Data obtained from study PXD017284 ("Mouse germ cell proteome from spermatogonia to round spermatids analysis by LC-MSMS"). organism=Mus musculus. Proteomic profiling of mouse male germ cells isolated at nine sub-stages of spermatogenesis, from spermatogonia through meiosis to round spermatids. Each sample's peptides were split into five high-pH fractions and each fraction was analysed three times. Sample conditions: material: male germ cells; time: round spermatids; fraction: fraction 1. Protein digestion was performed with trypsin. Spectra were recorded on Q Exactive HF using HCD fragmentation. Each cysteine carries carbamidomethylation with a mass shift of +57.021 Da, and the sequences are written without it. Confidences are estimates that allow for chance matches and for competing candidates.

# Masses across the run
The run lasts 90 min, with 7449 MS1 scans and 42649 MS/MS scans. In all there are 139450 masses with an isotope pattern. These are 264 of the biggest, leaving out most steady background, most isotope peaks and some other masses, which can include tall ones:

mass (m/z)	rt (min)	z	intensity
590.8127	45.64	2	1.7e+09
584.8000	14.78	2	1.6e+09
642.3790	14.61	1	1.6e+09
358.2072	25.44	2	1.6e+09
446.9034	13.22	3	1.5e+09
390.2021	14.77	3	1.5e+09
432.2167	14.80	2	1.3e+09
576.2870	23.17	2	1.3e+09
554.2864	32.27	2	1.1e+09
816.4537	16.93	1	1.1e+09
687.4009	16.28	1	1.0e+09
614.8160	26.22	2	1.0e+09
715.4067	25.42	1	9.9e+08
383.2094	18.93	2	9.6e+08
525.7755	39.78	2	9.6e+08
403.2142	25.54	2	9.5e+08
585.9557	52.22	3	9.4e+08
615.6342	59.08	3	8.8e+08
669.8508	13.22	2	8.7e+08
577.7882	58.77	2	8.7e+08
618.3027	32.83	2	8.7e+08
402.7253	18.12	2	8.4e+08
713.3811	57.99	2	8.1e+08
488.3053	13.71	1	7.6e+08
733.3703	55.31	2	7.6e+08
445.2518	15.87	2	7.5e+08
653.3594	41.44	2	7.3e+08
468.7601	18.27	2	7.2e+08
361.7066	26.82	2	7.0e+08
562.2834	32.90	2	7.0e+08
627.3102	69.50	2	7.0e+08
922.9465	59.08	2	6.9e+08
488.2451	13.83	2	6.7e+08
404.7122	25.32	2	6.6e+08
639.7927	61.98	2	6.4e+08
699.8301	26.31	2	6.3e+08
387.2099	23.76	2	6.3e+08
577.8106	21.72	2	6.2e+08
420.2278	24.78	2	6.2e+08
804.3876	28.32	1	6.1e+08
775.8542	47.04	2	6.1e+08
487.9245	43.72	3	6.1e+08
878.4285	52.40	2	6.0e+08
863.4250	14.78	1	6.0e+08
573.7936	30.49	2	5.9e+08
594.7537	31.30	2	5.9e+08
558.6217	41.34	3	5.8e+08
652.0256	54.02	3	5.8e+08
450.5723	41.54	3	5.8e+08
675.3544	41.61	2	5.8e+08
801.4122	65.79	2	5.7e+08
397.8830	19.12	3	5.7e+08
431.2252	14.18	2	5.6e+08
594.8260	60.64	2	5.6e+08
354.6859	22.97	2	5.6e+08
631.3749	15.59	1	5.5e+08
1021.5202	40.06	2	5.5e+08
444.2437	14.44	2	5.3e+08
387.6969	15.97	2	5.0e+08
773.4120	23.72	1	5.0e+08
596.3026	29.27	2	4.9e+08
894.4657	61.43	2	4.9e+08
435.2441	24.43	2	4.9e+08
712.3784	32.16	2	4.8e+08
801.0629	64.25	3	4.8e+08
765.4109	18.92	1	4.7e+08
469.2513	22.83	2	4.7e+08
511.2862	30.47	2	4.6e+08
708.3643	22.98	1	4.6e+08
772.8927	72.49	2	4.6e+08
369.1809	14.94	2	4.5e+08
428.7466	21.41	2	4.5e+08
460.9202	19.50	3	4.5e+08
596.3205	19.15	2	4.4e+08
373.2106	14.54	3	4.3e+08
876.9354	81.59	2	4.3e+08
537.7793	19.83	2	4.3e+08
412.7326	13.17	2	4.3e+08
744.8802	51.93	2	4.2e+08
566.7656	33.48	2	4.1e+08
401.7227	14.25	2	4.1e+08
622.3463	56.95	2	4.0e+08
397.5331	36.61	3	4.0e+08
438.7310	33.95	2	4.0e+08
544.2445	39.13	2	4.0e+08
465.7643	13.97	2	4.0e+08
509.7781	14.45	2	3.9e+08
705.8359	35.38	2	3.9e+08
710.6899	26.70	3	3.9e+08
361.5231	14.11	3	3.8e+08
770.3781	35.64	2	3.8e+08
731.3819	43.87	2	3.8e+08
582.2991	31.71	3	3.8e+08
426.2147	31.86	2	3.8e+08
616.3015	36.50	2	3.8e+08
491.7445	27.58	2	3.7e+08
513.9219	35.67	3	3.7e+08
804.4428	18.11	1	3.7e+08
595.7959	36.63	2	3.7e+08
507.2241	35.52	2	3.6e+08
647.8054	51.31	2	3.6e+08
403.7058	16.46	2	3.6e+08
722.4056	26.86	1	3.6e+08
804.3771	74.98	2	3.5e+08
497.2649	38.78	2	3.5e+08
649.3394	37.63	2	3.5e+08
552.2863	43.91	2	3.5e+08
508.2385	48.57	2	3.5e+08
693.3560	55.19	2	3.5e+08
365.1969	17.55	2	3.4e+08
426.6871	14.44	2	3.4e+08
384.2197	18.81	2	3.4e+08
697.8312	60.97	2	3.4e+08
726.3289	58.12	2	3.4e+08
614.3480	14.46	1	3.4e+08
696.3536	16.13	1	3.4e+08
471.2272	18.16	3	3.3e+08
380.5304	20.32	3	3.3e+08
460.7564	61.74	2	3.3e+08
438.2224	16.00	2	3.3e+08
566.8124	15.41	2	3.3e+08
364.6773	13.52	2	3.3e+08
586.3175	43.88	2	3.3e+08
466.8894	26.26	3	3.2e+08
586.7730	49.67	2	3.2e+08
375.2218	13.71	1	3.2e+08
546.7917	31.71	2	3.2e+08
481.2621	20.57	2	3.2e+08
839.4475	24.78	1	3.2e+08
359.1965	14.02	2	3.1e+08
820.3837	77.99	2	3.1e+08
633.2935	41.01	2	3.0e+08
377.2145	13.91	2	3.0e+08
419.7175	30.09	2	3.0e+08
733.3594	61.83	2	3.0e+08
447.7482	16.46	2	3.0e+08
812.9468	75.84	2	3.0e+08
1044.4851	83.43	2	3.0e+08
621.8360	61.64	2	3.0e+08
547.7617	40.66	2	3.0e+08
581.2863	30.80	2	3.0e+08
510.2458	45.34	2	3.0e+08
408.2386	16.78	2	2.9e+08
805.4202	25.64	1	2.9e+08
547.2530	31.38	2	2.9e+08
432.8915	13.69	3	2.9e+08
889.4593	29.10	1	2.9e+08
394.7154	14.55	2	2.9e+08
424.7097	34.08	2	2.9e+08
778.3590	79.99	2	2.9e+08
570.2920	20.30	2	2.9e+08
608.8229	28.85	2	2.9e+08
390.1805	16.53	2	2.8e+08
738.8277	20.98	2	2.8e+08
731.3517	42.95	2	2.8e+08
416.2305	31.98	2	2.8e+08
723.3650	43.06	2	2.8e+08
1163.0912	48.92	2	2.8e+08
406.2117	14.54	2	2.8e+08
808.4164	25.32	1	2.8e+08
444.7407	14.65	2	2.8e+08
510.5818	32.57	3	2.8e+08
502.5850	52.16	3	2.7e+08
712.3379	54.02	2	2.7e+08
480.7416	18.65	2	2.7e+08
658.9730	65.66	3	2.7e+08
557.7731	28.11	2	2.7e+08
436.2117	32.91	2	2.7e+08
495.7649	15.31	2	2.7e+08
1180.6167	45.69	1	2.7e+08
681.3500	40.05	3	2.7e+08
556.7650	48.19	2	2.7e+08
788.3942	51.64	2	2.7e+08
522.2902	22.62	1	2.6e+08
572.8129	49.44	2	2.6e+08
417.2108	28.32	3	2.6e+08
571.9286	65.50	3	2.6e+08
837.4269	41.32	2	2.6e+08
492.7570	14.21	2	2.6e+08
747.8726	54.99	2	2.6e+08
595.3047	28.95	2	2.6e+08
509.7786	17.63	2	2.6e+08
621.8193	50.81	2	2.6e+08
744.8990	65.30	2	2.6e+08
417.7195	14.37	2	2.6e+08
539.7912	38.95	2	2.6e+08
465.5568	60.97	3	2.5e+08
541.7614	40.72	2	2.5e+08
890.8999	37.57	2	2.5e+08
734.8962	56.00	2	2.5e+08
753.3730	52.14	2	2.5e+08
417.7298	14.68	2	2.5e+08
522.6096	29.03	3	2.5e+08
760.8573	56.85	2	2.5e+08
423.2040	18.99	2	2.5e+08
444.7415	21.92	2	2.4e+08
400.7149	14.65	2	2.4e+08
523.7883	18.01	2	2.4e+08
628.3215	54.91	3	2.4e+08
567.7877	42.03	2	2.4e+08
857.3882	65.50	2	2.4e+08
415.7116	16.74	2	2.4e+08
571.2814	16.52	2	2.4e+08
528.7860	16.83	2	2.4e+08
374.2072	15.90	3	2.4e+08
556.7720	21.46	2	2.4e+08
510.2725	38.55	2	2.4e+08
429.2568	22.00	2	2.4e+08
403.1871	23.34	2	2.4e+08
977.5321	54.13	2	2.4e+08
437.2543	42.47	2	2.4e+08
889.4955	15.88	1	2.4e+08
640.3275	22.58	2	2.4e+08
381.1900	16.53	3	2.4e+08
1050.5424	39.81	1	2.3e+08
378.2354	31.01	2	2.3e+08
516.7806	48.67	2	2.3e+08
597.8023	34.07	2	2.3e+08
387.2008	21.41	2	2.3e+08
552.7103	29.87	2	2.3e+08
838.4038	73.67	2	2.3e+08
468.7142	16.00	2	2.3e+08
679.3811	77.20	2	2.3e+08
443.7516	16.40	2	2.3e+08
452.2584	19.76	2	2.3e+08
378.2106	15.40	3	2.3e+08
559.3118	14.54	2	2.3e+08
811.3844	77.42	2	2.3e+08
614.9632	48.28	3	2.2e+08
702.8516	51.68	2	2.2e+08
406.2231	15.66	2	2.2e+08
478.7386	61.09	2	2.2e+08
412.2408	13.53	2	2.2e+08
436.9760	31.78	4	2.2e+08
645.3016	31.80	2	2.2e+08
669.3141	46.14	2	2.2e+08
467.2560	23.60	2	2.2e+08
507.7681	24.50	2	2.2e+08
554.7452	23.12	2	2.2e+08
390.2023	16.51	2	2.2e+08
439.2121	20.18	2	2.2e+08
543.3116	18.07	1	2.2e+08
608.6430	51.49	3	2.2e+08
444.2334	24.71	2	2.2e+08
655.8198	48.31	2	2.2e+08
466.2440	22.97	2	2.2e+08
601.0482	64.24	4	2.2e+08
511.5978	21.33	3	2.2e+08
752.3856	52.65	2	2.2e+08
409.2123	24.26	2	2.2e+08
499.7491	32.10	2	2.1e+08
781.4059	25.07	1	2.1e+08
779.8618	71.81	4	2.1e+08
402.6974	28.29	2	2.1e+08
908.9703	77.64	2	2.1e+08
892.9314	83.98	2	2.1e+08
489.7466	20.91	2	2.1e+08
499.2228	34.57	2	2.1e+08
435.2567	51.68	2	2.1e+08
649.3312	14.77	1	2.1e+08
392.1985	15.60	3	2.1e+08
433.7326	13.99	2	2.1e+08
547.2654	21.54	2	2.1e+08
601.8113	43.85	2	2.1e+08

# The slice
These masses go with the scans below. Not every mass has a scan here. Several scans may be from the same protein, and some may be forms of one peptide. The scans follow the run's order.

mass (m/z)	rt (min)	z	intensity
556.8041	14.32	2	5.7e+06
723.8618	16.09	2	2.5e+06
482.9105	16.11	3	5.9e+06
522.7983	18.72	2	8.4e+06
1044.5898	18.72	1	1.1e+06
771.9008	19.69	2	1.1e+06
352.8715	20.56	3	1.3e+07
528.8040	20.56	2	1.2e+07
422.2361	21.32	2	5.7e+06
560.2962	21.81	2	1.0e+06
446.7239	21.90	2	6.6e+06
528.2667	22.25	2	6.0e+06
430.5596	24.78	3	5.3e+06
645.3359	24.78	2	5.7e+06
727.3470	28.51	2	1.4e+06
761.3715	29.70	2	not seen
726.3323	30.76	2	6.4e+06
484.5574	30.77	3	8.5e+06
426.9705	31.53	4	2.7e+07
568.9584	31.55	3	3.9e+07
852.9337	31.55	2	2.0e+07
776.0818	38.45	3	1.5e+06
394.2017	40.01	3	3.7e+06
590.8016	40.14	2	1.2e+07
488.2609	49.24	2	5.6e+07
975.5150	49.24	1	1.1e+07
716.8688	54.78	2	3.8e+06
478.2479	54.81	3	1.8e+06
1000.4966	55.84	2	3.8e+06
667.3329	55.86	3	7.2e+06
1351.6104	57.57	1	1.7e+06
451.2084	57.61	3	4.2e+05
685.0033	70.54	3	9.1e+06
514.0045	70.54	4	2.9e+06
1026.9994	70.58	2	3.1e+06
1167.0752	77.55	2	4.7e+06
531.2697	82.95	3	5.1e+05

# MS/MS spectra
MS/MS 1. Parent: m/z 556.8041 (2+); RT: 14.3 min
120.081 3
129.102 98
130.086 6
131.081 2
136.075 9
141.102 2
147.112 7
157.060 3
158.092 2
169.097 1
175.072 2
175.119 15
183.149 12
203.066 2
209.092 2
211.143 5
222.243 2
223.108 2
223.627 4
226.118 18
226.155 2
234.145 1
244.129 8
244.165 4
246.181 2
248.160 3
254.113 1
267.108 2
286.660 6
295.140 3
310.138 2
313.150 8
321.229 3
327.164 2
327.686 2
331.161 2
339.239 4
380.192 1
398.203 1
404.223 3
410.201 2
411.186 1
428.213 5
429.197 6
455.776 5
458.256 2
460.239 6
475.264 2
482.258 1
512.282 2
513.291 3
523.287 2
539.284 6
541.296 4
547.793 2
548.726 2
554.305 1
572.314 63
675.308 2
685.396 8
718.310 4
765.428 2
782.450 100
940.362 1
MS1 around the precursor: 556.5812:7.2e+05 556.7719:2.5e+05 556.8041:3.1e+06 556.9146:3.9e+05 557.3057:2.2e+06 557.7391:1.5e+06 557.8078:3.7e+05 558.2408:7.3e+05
Peak identities: y1 175.119 | y4 404.223 | y5 475.264 | y6 572.314 | y6++ 286.660 | y7 685.396 | y8 782.450 | y9++ 455.776 | y10++ 513.291 | b2 203.066 | b3 331.161 | b4 428.213 | b5 541.296 | y1-NH3 158.092 | y6-H2O 554.305 | y8-NH3 765.428 | b3-H2O 313.150 | b4-H2O 410.201 | b4-NH3 411.186 | b5-H2O 523.287 | a2 175.072 | int(PA-CO) 141.102 | int(PA) 169.097 | int(PI-CO) 183.149 | int(PI) 211.143 | int(PAG) 226.118 | int(KP) 226.155 | int(DK) 244.129 | int(PAGT) 327.164 | int(KPI) 339.239 | int(PAGTA) 398.203
ID: SDKPIPAGTAR
Chance of being right: 99%
Runners-up: -
Source protein: Eukaryotic translation initiation factor 4 gamma 3 (Eif4g3, Q80XI3)

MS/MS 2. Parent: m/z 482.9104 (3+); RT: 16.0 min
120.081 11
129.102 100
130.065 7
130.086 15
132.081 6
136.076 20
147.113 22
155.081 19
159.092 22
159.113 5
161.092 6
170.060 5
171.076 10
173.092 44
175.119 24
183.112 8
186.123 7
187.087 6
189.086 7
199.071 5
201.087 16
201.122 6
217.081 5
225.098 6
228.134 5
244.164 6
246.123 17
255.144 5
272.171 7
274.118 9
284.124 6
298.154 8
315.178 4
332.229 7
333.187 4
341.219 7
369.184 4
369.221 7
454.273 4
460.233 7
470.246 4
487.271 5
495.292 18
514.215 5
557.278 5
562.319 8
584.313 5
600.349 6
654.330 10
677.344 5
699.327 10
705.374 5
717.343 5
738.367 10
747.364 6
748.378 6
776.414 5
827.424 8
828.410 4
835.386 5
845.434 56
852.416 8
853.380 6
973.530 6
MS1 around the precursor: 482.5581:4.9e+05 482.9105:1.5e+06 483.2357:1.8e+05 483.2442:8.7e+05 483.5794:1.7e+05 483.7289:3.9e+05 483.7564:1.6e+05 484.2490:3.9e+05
Peak identities: y1 147.113 | y3 332.229 | y5 562.319 | y6 677.344 | y7 748.378 | y8 845.434 | y9 973.530 | y9++ 487.271 | b2 201.087 | y1-H2O 129.102 | y1-NH3 130.086 | y8-H2O 827.424 | y8-NH3 828.410 | a2 173.092 | int(PAD) 284.124 | int(PADTE) 514.215 | immonium W 159.092
ID: AESWKPADTEGKK
Chance of being right: 99%
Runners-up: -
Source protein: Eukaryotic translation initiation factor 4 gamma 3 (Eif4g3, Q80XI3)

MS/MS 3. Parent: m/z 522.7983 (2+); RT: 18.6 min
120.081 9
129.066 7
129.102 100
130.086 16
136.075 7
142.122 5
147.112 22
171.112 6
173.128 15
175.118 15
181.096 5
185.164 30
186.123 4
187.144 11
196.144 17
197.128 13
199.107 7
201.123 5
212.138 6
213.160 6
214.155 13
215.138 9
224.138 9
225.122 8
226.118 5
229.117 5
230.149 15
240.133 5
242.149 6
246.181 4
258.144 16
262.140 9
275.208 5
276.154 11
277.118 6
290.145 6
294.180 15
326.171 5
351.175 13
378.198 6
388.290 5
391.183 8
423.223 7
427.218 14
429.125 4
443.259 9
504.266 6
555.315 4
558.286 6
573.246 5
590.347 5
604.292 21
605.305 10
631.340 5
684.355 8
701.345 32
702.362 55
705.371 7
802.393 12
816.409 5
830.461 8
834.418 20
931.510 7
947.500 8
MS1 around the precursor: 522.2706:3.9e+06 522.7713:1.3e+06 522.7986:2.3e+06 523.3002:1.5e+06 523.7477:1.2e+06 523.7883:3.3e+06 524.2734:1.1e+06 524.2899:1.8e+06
Peak identities: y1 147.112 | y2 276.154 | y3 391.183 | y4 504.266 | y5 605.305 | y6 702.362 | y7 830.461 | y8 931.510 | b2 215.138 | y1-H2O 129.102 | y1-NH3 130.086 | y2-H2O 258.144 | y6-H2O 684.355 | b2-H2O 197.128 | a2 187.144 | int(PTID) 427.218
ID: ITKPTIDEK
Chance of being right: 99%
Runners-up: -
Source protein: Eukaryotic translation initiation factor 4 gamma 3 (Eif4g3, Q80XI3)
Probably mixed in: VLEDSDLKK, 2+, precursor 523.79. Ions: b2 213.160 | y2 275.208 | y3 388.290 | y5 590.347 | y6 705.371 | y7 834.418 | y8 947.500

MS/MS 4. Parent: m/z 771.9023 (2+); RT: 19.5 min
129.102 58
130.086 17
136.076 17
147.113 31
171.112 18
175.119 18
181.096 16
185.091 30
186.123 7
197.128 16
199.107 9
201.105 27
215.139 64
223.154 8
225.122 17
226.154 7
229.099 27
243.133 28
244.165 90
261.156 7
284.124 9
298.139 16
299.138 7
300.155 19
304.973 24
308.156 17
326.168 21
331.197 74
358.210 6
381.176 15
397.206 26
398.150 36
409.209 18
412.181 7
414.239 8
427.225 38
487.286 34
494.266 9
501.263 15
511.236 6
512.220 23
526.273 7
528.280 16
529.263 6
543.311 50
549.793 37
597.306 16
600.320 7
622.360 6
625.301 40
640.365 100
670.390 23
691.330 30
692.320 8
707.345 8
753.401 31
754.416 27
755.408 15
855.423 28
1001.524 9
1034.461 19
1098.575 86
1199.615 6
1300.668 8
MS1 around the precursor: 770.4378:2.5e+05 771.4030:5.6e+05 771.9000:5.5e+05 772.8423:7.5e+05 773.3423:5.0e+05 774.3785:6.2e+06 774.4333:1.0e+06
Peak identities: y1 147.113 | y2 244.165 | y6 670.390 | y9 1001.524 | y9++ 501.263 | y10 1098.575 | y10++ 549.793 | y11 1199.615 | y11++ 600.320 | y12 1300.668 | b2 243.133 | y1-H2O 129.102 | y1-NH3 130.086 | y2-H2O 226.154 | y7-NH3 754.416 | b2-H2O 225.122 | b3-H2O 326.168 | a2 215.139 | int(TTP) 300.155 | int(PNSK) 427.225
ID: EITTPTETPNSKPK
Chance of being right: 98%
Runners-up: -
Source protein: Calcium-binding and spermatid-specific protein 1 (Cabs1, Q8C633)

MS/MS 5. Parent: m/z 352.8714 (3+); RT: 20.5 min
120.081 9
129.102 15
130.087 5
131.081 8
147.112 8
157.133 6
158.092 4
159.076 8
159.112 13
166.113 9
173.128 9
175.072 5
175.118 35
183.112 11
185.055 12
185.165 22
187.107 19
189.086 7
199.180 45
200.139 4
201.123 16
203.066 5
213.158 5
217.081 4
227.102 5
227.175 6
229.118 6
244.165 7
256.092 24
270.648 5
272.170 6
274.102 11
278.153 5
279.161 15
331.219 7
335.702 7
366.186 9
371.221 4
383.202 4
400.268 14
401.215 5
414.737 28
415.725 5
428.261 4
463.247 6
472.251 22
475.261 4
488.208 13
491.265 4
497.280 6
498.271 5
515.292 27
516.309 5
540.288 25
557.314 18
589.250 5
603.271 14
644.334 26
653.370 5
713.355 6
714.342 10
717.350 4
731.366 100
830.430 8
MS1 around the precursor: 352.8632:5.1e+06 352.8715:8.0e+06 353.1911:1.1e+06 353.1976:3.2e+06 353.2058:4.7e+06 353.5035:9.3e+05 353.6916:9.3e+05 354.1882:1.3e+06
Peak identities: y1 147.112 | y2 244.165 | y3 400.268 | y4 515.292 | y5 644.334 | y6 731.366 | y6++ 366.186 | y7 830.430 | y7++ 415.725 | b2 227.175 | y1-H2O 129.102 | y1-NH3 130.087 | y4-H2O 497.280 | y4-NH3 498.271 | y6-H2O 713.355 | y6-NH3 714.342 | a2 199.180 | int(SEDR) 488.208
ID: LIVSEDRPK
Chance of being right: 99%
Runners-up: -
Source protein: Calcium-binding and spermatid-specific protein 1 (Cabs1, Q8C633)

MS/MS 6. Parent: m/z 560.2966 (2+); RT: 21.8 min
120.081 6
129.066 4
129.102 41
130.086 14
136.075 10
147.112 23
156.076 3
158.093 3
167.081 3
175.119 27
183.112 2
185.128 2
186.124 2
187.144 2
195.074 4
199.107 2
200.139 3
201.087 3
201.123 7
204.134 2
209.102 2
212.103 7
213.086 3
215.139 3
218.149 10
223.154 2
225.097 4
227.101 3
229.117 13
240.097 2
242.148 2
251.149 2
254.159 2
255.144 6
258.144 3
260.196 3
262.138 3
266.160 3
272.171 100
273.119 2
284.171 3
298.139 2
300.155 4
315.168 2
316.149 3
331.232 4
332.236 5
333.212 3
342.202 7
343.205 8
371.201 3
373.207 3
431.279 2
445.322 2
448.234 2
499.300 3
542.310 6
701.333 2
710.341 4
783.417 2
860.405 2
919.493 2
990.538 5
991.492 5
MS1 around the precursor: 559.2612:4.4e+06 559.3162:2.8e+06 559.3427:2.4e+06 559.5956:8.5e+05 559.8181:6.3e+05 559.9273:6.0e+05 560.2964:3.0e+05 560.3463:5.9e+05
Peak identities: y1 147.112 | y2 260.196 | y9 991.492 | b8 860.405 | y1-H2O 129.102 | y1-NH3 130.086
ID: KTDDAEISIK
Chance of being right: 90%
Runners-up: -
Source protein: Piwi-like protein 2 (Piwil2, Q8CDG1)

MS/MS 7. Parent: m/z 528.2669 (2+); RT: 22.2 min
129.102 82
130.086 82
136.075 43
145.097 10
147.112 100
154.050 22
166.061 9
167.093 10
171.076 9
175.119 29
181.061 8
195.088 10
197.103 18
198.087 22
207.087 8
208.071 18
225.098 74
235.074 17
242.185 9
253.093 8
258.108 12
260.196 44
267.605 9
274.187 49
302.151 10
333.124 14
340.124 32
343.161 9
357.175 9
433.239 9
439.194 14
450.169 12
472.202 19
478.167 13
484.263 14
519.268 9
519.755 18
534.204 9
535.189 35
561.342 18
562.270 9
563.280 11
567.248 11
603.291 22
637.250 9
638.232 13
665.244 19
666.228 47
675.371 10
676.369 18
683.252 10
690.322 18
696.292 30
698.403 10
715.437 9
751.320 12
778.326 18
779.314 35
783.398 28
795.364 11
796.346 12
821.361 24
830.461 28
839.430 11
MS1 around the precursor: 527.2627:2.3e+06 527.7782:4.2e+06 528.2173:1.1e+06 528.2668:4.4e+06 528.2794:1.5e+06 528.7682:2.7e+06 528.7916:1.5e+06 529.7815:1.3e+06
Peak identities: y1 147.112 | y2 260.196 | y5 561.342 | y6 698.403 | b6 683.252 | b7 796.346 | y1-H2O 129.102 | y1-NH3 130.086 | y2-H2O 242.185 | b2-H2O 225.098 | b3-H2O 340.124 | b4-NH3 478.167 | b5-H2O 534.204 | b5-NH3 535.189 | b5-H2O++ 267.605 | b6-H2O 665.244 | b6-NH3 666.228 | b6-H2O++ 333.124 | b7-H2O 778.326 | b7-NH3 779.314 | p-H2O++ 519.268 | p-NH3++ 519.755 | int(HG-CO) 167.093 | int(HG) 195.088 | int(N[Deamidated]H) 253.093 | int(GML) 302.151
ID: QNN[Deamidated]HGMLLK
Chance of being right: 50%
Runners-up: QN[Deamidated]NHGMLLK [45%]
These differ only in where the modification sits.
Source protein: Piwi-like protein 2 (Piwil2, Q8CDG1)

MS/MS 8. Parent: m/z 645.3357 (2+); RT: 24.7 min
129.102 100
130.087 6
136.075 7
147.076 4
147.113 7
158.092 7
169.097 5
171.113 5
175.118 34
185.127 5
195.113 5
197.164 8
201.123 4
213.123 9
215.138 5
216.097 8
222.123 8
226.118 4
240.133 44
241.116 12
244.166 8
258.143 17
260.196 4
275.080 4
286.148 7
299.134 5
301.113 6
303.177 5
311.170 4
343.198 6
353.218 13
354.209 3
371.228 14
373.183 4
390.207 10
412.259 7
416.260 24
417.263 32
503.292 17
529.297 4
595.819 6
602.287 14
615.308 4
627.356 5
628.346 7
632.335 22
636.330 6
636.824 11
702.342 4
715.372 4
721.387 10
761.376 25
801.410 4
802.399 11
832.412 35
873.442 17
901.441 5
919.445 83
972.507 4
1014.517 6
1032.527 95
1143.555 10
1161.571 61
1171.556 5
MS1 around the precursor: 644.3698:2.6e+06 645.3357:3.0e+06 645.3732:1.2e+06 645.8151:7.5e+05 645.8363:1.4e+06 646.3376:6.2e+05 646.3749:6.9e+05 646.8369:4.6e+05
Peak identities: y1 175.118 | y2 303.177 | y3 390.207 | y4 503.292 | y5 632.335 | y6 761.376 | y7 832.412 | y8 919.445 | y9 1032.527 | y10 1161.571 | b2 258.143 | b3 371.228 | b5 529.297 | y1-NH3 158.092 | y2-NH3 286.148 | y3-NH3 373.183 | y5-NH3 615.308 | y8-H2O 901.441 | y9-H2O 1014.517 | y10-H2O 1143.555 | b2-H2O 240.133 | b2-NH3 241.116 | b3-H2O 353.218 | p-H2O++ 636.330 | p-NH3++ 636.824 | int(LS) 201.123 | int(SQ) 216.097
ID: KELSAEELSQR
Chance of being right: 99%
Runners-up: -
Source protein: Eukaryotic translation initiation factor 4 gamma 3 (Eif4g3, Q80XI3)

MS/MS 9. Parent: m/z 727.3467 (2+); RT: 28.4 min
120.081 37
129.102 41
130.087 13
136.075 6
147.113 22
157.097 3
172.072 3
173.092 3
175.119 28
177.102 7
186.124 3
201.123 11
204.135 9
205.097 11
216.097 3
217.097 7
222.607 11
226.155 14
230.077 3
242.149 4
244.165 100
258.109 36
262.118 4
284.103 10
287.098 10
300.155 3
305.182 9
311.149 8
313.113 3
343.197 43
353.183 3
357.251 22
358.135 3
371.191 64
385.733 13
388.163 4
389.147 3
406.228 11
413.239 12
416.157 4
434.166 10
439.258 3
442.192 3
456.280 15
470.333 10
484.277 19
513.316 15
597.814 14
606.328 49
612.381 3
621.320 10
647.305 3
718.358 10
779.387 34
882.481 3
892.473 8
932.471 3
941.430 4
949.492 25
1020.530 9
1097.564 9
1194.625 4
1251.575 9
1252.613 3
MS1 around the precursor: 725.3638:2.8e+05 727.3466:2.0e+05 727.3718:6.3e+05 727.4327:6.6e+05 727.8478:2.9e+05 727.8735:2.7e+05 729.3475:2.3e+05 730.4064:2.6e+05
Peak identities: y1 147.113 | y2 204.135 | y3 305.182 | y4 406.228 | y6 621.320 | y8 779.387 | y9 892.473 | y10 949.492 | y11 1020.530 | b2 205.097 | b3 262.118 | b5 434.166 | y1-H2O 129.102 | y1-NH3 130.087 | y2-H2O 186.124 | y10-NH3 932.471 | b5-H2O 416.157 | a2 177.102 | int(GGG) 172.072 | int(GGD) 230.077 | int(AGL) 242.149 | int(GGGD) 287.098 | immonium F 120.081
ID: FGGGDAGLGTSQTTGK
Chance of being right: 99%
Runners-up: -
Source protein: Spermatogenesis associated 31 subfamily D, member 1B (Spata31d1b, E9QA57)

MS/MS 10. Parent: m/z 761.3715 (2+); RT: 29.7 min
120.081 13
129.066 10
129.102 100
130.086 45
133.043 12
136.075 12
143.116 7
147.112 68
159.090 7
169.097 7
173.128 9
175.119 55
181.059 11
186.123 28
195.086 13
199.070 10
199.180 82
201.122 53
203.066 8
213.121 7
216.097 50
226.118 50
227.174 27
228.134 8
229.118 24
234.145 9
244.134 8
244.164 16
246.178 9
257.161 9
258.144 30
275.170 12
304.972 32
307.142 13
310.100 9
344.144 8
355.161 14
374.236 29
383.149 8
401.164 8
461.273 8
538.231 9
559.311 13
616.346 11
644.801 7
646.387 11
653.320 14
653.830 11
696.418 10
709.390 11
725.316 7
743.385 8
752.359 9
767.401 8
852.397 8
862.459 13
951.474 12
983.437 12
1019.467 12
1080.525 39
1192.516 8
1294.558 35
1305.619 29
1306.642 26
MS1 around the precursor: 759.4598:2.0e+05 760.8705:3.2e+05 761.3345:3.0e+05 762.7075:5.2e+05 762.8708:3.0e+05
Peak identities: y1 147.112 | y2 246.178 | y3 374.236 | y4 461.273 | y6 709.390 | y8 951.474 | y9 1080.525 | y11 1305.619 | y11++ 653.320 | b2 216.097 | y1-H2O 129.102 | y1-NH3 130.086 | y11-NH3++ 644.801 | b2-NH3 199.070 | p-NH3++ 752.359 | int(PQE) 355.161 | immonium F 120.081
ID: SQPQENQFTSQVK isolated at M+1
Chance of being right: 99%
Runners-up: -
Source protein: Spermatogenesis associated 31 subfamily D, member 1B (Spata31d1b, E9QA57)

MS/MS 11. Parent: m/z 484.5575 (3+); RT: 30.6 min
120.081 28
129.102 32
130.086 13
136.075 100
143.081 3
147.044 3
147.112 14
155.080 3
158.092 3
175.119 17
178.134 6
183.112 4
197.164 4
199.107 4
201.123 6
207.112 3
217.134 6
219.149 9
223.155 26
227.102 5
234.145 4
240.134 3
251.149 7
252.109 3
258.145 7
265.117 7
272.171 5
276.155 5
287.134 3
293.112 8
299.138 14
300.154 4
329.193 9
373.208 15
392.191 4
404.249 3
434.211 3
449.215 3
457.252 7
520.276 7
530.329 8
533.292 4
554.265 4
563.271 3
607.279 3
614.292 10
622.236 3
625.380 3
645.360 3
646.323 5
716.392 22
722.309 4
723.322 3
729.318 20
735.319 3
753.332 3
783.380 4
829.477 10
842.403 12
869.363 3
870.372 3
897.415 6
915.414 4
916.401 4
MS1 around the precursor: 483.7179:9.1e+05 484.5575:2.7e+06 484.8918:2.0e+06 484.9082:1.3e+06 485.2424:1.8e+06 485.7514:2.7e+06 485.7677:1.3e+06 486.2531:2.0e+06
Peak identities: y1 147.112 | y2 276.155 | y3 373.208 | y5 646.323 | y6 783.380 | y6++ 392.191 | y7 897.415 | y7++ 449.215 | y9++ 563.271 | y1-H2O 129.102 | y1-NH3 130.086 | y2-H2O 258.145 | y9-H2O++ 554.265 | a2 299.138 | immonium Y 136.075
ID: YYEVNHCLPEK
Chance of being right: 99%
Runners-up: -
Source protein: Piwi-like protein 2 (Piwil2, Q8CDG1)

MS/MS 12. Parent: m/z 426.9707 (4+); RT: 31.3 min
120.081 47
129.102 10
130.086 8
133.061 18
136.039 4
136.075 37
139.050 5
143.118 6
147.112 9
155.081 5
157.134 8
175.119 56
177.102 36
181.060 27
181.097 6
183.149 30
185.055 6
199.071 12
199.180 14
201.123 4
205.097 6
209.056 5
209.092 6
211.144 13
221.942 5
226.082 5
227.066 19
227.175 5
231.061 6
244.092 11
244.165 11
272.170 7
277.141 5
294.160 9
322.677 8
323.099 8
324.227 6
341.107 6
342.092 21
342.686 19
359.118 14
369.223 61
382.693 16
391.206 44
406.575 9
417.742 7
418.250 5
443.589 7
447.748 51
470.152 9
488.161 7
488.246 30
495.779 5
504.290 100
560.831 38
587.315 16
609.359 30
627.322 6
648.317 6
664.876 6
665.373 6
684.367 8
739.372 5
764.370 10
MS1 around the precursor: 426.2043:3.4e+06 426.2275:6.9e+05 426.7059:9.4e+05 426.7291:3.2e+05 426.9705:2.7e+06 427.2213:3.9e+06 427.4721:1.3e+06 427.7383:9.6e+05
Peak identities: y1 175.119 | y4 488.246 | y5++ 322.677 | y6++ 391.206 | y7++ 447.748 | y8++ 504.290 | y9++ 560.831 | y10++ 609.359 | y10+++ 406.575 | b4 488.161 | y5-NH3 627.322 | y6-NH3++ 382.693 | y8-NH3++ 495.779 | y11-NH3++ 664.876 | b2-H2O 227.066 | b3-H2O 342.092 | b4-H2O 470.152 | int(PL-CO) 183.149 | int(LL-CO) 199.180 | int(PL) 211.144 | int(LL) 227.175 | int(DD) 231.061 | int(DQ) 244.092 | int(PLL) 324.227 | int(DDQ) 359.118 | y11-NH3++ M+1 665.373
ID: EDDQPLLIHRPSER
Chance of being right: 99%
Runners-up: -
Source protein: Piwi-like protein 2 (Piwil2, Q8CDG1)

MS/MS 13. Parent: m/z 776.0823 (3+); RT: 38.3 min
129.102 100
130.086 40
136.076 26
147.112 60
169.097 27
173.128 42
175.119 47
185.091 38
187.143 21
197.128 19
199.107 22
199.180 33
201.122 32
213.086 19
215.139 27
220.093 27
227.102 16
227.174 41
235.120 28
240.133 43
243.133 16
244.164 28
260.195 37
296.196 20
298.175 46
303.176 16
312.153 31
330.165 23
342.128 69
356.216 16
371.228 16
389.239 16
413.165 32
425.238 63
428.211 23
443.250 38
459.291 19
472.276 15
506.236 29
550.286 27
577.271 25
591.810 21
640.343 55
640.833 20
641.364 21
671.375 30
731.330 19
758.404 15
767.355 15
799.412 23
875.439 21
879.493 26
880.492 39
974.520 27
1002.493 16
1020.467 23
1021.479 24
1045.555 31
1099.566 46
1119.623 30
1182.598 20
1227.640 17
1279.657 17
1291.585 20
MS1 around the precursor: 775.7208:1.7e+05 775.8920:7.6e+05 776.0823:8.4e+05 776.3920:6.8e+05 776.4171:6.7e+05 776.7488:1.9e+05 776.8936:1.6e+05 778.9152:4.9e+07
Peak identities: y1 147.112 | y2 244.164 | y4 459.291 | y6 671.375 | y9 1002.493 | y10 1099.566 | y10++ 550.286 | b2 215.139 | y1-H2O 129.102 | y1-NH3 130.086 | y11-H2O 1182.598 | y11-H2O++ 591.810 | b2-H2O 197.128 | b3-H2O 298.175 | a2 187.143 | int(KEI) 371.228 | int(PN[Deamidated]SK) 428.211 | int(KEIT) 472.276
ID: LTTLPEKEITTPTETPN[Deamidated]SKPK
Chance of being right: 85%
Runners-up: -
Source protein: Calcium-binding and spermatid-specific protein 1 (Cabs1, Q8C633)

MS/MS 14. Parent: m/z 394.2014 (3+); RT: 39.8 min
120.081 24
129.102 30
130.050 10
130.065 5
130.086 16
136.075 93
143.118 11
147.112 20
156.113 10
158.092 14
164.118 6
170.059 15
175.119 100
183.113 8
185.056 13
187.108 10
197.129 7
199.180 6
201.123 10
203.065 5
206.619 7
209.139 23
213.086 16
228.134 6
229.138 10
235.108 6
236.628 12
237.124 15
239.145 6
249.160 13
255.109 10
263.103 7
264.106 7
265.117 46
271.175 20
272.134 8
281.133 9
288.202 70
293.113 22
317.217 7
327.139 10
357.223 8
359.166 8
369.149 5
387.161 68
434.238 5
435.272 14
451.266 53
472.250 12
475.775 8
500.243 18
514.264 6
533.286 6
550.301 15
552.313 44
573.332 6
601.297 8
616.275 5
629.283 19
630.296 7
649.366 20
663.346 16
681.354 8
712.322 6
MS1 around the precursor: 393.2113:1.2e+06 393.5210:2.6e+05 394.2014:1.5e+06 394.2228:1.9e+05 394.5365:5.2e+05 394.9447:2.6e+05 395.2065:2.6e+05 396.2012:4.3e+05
Peak identities: y1 175.119 | y2 288.202 | y3 451.266 | y4 552.313 | y5 681.354 | y7++ 475.775 | y8++ 533.286 | b3 387.161 | b4 500.243 | b5 629.283 | y1-NH3 158.092 | y2-NH3 271.175 | y3-NH3 434.238 | y5-H2O 663.346 | b3-H2O 369.149 | b6-H2O 712.322 | a2 203.065 | a3 359.166 | a4 472.250 | a5 601.297 | int(TY-CO) 237.124 | int(TY) 265.117 | int(DR) 272.134 | int(DRIE) 514.264 | immonium Y 136.075
ID: DDRIETYIR
Chance of being right: 99%
Runners-up: -
Source protein: Piwi-like protein 2 (Piwil2, Q8CDG1)

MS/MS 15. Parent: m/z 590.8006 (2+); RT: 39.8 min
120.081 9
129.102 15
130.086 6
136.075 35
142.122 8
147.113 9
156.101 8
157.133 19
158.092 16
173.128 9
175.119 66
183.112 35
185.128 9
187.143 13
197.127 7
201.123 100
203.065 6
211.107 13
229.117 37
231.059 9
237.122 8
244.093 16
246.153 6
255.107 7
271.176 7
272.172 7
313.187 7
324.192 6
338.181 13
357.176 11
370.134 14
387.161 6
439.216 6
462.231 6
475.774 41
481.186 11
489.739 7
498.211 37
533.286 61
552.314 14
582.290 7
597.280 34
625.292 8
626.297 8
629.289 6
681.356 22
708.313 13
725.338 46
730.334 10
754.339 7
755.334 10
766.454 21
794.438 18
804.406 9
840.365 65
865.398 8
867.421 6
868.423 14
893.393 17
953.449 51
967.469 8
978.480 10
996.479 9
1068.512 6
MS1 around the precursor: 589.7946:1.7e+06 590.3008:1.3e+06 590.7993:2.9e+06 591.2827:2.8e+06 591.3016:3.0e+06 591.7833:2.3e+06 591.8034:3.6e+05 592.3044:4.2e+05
The same neutral mass as scan 14, at another charge and at about the same time. Recurring here: scan 14's b3, b5, y1, y4, y5, y7++ and y8++.
Peak identities: y1 175.119 | y4 552.314 | y5 681.356 | y6 794.438 | y7++ 475.774 | y8++ 533.286 | b2 231.059 | b3 387.161 | b5 629.289 | b6 730.334 | b7 893.393 | y1-NH3 158.092 | y2-NH3 271.176 | b3-NH3 370.134 | a2 203.065 | a7 865.398 | p-NH3++ 582.290 | immonium Y 136.075
ID: DDRIETYIR
Chance of being right: 99%
Runners-up: -
Source protein: Piwi-like protein 2 (Piwil2, Q8CDG1)
Probably mixed in: EVLDQVCYR, 2+, precursor 591.28. Ions: b2 229.117 | y2 338.181 | y3 498.211 | y4 597.280 | y5 725.338 | y6 840.365 | y7 953.449

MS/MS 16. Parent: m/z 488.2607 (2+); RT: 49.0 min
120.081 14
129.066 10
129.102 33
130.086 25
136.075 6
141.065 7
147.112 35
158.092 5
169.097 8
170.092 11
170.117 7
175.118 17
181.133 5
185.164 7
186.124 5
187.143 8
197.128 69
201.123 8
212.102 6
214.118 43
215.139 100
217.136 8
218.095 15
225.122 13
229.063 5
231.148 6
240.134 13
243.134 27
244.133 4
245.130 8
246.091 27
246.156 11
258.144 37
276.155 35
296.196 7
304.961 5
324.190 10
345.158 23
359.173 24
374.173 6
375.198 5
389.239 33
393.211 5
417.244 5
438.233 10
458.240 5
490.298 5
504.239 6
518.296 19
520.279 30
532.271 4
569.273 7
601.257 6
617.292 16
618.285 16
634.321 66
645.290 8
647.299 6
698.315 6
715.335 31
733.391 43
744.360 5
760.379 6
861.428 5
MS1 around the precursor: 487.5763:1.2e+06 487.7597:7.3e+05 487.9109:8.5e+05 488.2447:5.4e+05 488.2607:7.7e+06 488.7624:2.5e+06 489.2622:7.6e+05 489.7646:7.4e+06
Peak identities: y1 147.112 | y2 276.155 | y3 389.239 | y4 520.279 | y5 634.321 | y6 733.391 | b2 243.134 | y1-H2O 129.102 | y1-NH3 130.086 | y2-H2O 258.144 | y5-NH3 617.292 | b2-H2O 225.122 | b3-H2O 324.190 | b4-H2O 438.233 | b5-H2O 569.273 | a2 215.139 | int(VN-CO) 186.124 | int(VN) 214.118 | int(ML-CO) 217.136 | int(NM-CO) 218.095 | int(ML) 245.130 | int(NM) 246.091 | int(VNM) 345.158 | int(NML) 359.173 | int(MLE) 374.173 | int(LVNM) 458.240
ID: ELVNMLEK
Chance of being right: 85%
Runners-up: EIVNMLEK [10%]
Leucine and isoleucine cannot be told apart here.
Source protein: Piwi-like protein 2 (Piwil2, Q8CDG1) (or a close relative)

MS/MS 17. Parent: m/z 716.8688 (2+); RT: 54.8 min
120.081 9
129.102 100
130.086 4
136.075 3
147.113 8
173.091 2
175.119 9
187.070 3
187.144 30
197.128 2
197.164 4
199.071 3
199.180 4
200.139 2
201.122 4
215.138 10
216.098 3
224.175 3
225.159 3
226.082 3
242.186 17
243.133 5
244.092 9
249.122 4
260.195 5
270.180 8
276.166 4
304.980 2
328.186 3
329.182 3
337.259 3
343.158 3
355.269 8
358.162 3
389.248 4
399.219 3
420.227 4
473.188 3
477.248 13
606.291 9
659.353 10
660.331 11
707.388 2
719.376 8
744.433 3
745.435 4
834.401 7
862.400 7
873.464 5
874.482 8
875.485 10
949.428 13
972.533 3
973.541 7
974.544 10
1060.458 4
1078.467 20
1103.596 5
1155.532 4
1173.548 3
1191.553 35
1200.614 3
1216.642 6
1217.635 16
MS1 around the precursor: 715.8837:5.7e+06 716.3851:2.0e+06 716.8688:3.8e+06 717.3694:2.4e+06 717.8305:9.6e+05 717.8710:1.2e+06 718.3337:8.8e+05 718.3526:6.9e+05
Peak identities: y1 147.113 | y2 260.195 | y3 420.227 | y4 477.248 | y5 606.291 | y6 719.376 | y7 834.401 | y8 949.428 | y9 1078.467 | y10 1191.553 | y11++ 660.331 | b2 242.186 | b3 355.269 | b10 1173.548 | y1-H2O 129.102 | y1-NH3 130.086 | y9-H2O 1060.458 | b2-H2O 224.175 | b2-NH3 225.159 | b3-H2O 337.259 | b10-H2O 1155.532 | int(LED) 358.162 | int(LEDD) 473.188
ID: LKLEDDIEGCLK
Chance of being right: 99%
Runners-up: -
Source protein: Calcium-binding and spermatid-specific protein 1 (Cabs1, Q8C633)

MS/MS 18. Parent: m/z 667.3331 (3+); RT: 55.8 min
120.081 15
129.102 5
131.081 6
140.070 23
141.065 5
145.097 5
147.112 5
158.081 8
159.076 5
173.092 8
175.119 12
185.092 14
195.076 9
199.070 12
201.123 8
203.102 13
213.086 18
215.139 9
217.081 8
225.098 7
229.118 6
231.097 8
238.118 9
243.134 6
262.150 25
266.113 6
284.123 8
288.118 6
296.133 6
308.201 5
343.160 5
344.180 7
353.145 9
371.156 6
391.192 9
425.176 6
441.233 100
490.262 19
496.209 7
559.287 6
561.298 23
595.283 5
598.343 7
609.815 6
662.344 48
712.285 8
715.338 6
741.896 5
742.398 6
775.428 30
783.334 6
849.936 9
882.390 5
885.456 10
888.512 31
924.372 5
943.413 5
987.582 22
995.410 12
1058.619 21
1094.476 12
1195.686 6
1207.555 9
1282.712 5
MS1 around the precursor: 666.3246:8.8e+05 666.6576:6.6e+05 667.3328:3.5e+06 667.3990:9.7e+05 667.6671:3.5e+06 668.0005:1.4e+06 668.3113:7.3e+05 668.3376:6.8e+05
Peak identities: y1 175.119 | y2 262.150 | y3 391.192 | y4 490.262 | y5 561.298 | y6 662.344 | y7 775.428 | y8 888.512 | y9 987.582 | y10 1058.619 | y11 1195.686 | y11++ 598.343 | y12 1282.712 | y14++ 741.896 | y16++ 849.936 | y17++ 885.456 | b2 231.097 | b2-H2O 213.086 | b3-H2O 284.123 | b4-H2O 371.156 | b9-H2O 924.372 | b10-H2O 995.410 | b11-H2O 1094.476 | b12-H2O 1207.555 | a2 203.102 | int(AS-CO) 131.081 | int(AS-H2O) 141.065 | int(TA-CO) 145.097 | int(AS) 159.076 | int(TA) 173.092 | int(SE-H2O) 199.070 | int(VE-CO) 201.123 | int(LT) 215.139 | int(SE) 217.081 | int(SH) 225.098 | int(VE) 229.118 | int(ASE) 288.118 | int(SHA) 296.133 | int(AESH) 425.176 | y14++ M+1 742.398
ID: ETASEAESHAVLLTAVESR
Chance of being right: 99%
Runners-up: -
Source protein: Calcium-binding and spermatid-specific protein 1 (Cabs1, Q8C633)

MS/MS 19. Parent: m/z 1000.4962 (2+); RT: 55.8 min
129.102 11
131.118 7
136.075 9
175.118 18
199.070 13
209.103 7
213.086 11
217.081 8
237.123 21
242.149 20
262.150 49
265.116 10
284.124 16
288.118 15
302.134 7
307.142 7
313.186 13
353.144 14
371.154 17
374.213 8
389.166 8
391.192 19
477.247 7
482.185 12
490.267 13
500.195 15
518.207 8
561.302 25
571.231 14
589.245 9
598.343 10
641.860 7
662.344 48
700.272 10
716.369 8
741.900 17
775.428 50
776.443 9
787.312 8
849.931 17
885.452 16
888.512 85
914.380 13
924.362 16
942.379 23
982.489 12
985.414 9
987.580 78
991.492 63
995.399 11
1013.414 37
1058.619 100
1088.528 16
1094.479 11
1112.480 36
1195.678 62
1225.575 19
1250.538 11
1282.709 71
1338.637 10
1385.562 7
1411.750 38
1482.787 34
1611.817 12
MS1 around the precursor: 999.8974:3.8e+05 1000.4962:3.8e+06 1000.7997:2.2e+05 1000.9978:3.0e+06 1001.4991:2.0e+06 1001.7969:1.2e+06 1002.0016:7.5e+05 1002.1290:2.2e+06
The same neutral mass as scan 18, in a different charge state and at about the same time. Recurring here: scan 18's y9, y10, y11, y11++, y12, y14++, y16++ and y17++.
Peak identities: y1 175.118 | y2 262.150 | y3 391.192 | y5 561.302 | y6 662.344 | y7 775.428 | y8 888.512 | y9 987.580 | y10 1058.619 | y11 1195.678 | y11++ 598.343 | y12 1282.709 | y12++ 641.860 | y13 1411.750 | y14 1482.787 | y14++ 741.900 | y15 1611.817 | y16++ 849.931 | y17++ 885.452 | b3 302.134 | b4 389.166 | b5 518.207 | b6 589.245 | b9 942.379 | b10 1013.414 | b11 1112.480 | b12 1225.575 | b2-H2O 213.086 | b3-H2O 284.124 | b4-H2O 371.154 | b5-H2O 500.195 | b6-H2O 571.231 | b7-H2O 700.272 | b8-H2O 787.312 | b9-H2O 924.362 | b10-H2O 995.399 | b11-H2O 1094.479 | a9 914.380 | a10 985.414 | p-H2O++ 991.492 | int(SE-H2O) 199.070 | int(HA) 209.103 | int(SE) 217.081 | int(ASE) 288.118
ID: ETASEAESHAVLLTAVESR
Chance of being right: 99%
Runners-up: -
Source protein: Calcium-binding and spermatid-specific protein 1 (Cabs1, Q8C633)

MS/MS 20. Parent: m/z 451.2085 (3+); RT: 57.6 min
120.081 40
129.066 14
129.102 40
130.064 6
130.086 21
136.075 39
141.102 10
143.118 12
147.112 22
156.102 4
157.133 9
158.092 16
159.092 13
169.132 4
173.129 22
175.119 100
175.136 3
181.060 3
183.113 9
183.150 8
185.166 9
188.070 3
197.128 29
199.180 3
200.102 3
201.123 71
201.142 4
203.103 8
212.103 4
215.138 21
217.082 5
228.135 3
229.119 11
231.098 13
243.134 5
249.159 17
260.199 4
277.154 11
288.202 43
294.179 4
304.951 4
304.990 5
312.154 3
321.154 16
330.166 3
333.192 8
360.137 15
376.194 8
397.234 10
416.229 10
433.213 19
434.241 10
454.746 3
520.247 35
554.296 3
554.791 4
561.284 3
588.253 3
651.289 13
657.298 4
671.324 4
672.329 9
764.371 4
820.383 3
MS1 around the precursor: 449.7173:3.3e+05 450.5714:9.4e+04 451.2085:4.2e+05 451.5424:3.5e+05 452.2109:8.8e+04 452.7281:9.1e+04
Peak identities: y1 175.119 | y4 376.194 | y5 433.213 | y6 520.247 | y7 651.289 | y8 764.371 | b2 229.119 | b3 330.166 | b5 588.253 | y1-NH3 158.092 | b3-H2O 312.154 | a2 201.123 | int(TEE) 360.137
ID: DITEEIMSGGGSR
Chance of being right: 99%
Runners-up: -
Source protein: Eukaryotic translation initiation factor 4 gamma 3 (Eif4g3, Q80XI3)

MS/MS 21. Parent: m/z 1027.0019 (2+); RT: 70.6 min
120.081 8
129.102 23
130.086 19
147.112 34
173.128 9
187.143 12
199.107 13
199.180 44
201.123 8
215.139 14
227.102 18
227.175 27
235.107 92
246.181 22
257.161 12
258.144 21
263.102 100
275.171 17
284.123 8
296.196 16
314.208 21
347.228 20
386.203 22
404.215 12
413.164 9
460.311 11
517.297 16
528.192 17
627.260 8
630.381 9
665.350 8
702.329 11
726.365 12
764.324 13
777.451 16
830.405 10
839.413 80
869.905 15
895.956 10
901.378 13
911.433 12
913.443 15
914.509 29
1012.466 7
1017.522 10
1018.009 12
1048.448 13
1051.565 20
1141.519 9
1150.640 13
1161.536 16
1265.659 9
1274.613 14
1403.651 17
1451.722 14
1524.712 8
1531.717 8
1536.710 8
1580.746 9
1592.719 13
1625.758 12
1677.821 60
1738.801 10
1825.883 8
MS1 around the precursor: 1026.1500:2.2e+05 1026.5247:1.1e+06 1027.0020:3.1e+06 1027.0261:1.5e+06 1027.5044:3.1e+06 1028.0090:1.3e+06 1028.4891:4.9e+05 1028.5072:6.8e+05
Peak identities: y1 147.112 | y2 275.171 | y3 404.215 | y4 517.297 | y5 630.381 | y6 777.451 | y7 914.509 | y8 1051.565 | y9 1150.640 | y10 1265.659 | y12 1451.722 | y12++ 726.365 | y14 1677.821 | y14++ 839.413 | y15++ 895.956 | b2 263.102 | b13 1536.710 | y1-H2O 129.102 | y1-NH3 130.086 | y2-H2O 257.161 | y2-NH3 258.144 | y3-H2O 386.203 | y14-H2O++ 830.405 | a2 235.107 | int(PE-CO) 199.107 | int(LL-CO) 199.180 | int(PE) 227.102 | int(LL) 227.175 | int(PEG) 284.123 | int(PEGE) 413.164 | int(PEGED) 528.192 | int(PEGEDV) 627.260 | immonium F 120.081
ID: DFLPEGEDVHHFLLEQK
Chance of being right: 99%
Runners-up: -
Source protein: Eukaryotic translation initiation factor 4 gamma 3 (Eif4g3, Q80XI3)

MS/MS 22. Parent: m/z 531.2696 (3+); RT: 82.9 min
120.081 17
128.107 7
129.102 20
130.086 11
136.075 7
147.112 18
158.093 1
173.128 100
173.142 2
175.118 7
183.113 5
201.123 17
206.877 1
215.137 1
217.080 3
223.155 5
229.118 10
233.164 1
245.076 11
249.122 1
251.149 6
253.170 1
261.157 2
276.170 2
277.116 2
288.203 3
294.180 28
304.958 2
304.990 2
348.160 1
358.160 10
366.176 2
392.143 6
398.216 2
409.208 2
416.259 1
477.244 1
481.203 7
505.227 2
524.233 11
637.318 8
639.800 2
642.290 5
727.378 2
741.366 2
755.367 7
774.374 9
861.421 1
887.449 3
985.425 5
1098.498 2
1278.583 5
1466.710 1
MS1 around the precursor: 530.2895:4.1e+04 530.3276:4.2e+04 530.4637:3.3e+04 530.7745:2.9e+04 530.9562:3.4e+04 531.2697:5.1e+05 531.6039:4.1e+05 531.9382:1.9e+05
Peak identities: y1 147.112 | y2 294.180 | y3 409.208 | y4 524.233 | y5 637.318 | y6 774.374 | y10 1278.583 | y10++ 639.800 | b2 201.123 | y1-H2O 129.102 | y1-NH3 130.086 | y2-H2O 276.170 | b2-H2O 183.113 | a2 173.128 | int(DE-CO) 217.080 | int(LH-CO) 223.155 | int(ID) 229.118 | int(FL-CO) 233.164 | int(DE) 245.076 | int(EF-CO) 249.122 | int(LH) 251.149 | int(FL) 261.157 | int(EF) 277.116 | int(IDE) 358.160 | int(HIN[Deamidated]) 366.176 | int(DEF) 392.143 | int(FLH) 398.216 | int(HIN[Deamidated]D) 481.203 | int(IDEF) 505.227 | immonium F 120.081
ID: SIIDEFLHIN[Deamidated]DFK
Chance of being right: 99%
Runners-up: -
Source protein: Eukaryotic translation initiation factor 4 gamma 3 (Eif4g3, Q80XI3)

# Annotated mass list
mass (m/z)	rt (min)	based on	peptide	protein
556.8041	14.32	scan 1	SDKPIPAGTAR	Eif4g3
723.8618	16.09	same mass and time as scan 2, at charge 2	AESWKPADTEGKK	Eif4g3
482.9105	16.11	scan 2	AESWKPADTEGKK	Eif4g3
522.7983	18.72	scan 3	ITKPTIDEK	Eif4g3
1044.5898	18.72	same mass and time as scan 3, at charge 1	ITKPTIDEK	Eif4g3
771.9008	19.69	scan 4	EITTPTETPNSKPK	Cabs1
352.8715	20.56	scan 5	LIVSEDRPK	Cabs1
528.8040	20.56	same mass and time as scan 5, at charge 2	LIVSEDRPK	Cabs1
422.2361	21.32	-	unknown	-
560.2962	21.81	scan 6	KTDDAEISIK	Piwil2
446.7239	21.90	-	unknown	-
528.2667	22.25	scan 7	QNN[Deamidated]HGMLLK (site uncertain)	Piwil2
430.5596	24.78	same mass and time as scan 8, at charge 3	KELSAEELSQR	Eif4g3
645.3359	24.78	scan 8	KELSAEELSQR	Eif4g3
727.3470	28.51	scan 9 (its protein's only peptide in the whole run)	FGGGDAGLGTSQTTGK	Spata31d1b (rests on one peptide)
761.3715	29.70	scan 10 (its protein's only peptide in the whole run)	SQPQENQFTSQVK isolated at M+1	Spata31d1b (rests on one peptide)
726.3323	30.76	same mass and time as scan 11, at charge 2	YYEVNHCLPEK	Piwil2
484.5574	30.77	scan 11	YYEVNHCLPEK	Piwil2
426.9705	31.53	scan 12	EDDQPLLIHRPSER	Piwil2
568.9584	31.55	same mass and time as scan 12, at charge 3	EDDQPLLIHRPSER	Piwil2
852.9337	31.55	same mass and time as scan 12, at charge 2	EDDQPLLIHRPSER	Piwil2
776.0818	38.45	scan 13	LTTLPEKEITTPTETPN[Deamidated]SKPK	Cabs1
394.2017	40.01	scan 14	DDRIETYIR	Piwil2
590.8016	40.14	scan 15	DDRIETYIR	Piwil2
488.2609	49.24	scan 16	ELVNMLEK	Piwil2 (or a close relative)
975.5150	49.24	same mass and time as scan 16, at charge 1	ELVNMLEK	Piwil2 (or a close relative)
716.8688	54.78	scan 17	LKLEDDIEGCLK	Cabs1
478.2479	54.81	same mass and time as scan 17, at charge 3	LKLEDDIEGCLK	Cabs1
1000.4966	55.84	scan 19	ETASEAESHAVLLTAVESR	Cabs1
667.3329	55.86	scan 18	ETASEAESHAVLLTAVESR	Cabs1
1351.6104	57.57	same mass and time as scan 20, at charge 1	DITEEIMSGGGSR	Eif4g3
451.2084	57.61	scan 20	DITEEIMSGGGSR	Eif4g3
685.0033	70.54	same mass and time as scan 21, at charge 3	DFLPEGEDVHHFLLEQK	Eif4g3
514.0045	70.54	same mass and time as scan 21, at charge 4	DFLPEGEDVHHFLLEQK	Eif4g3
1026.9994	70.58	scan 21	DFLPEGEDVHHFLLEQK	Eif4g3
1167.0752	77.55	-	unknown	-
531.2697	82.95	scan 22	SIIDEFLHIN[Deamidated]DFK	Eif4g3

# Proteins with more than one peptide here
- Scans 1, 2, 3, 8, 20, 21 and 22: 7 peptides of Eukaryotic translation initiation factor 4 gamma 3 (Eif4g3, Q80XI3). These scans cover residues 153-165, 605-617, 1050-1058, 1132-1142, 1222-1234, 1379-1395 and 1413-1423 of its 1579 residues.
- Scans 4, 5, 13, 17, 18 and 19: 5 peptides of Calcium-binding and spermatid-specific protein 1 (Cabs1, Q8C633). These scans cover residues 74-106, 239-247 and 297-315 of its 391 residues.
- Scans 6, 7, 11, 12, 14, 15 and 16: 6 peptides of Piwi-like protein 2 (Piwil2, Q8CDG1). These scans cover residues 294-303, 464-486, 618-625, 644-652 and 797-807 of its 971 residues. 1 of the peptides could also come from a close relative.
- Scans 9 and 10: 2 peptides of Spermatogenesis associated 31 subfamily D, member 1B (Spata31d1b, E9QA57). These scans cover residues 1154-1169 and 1194-1206 of its 1361 residues.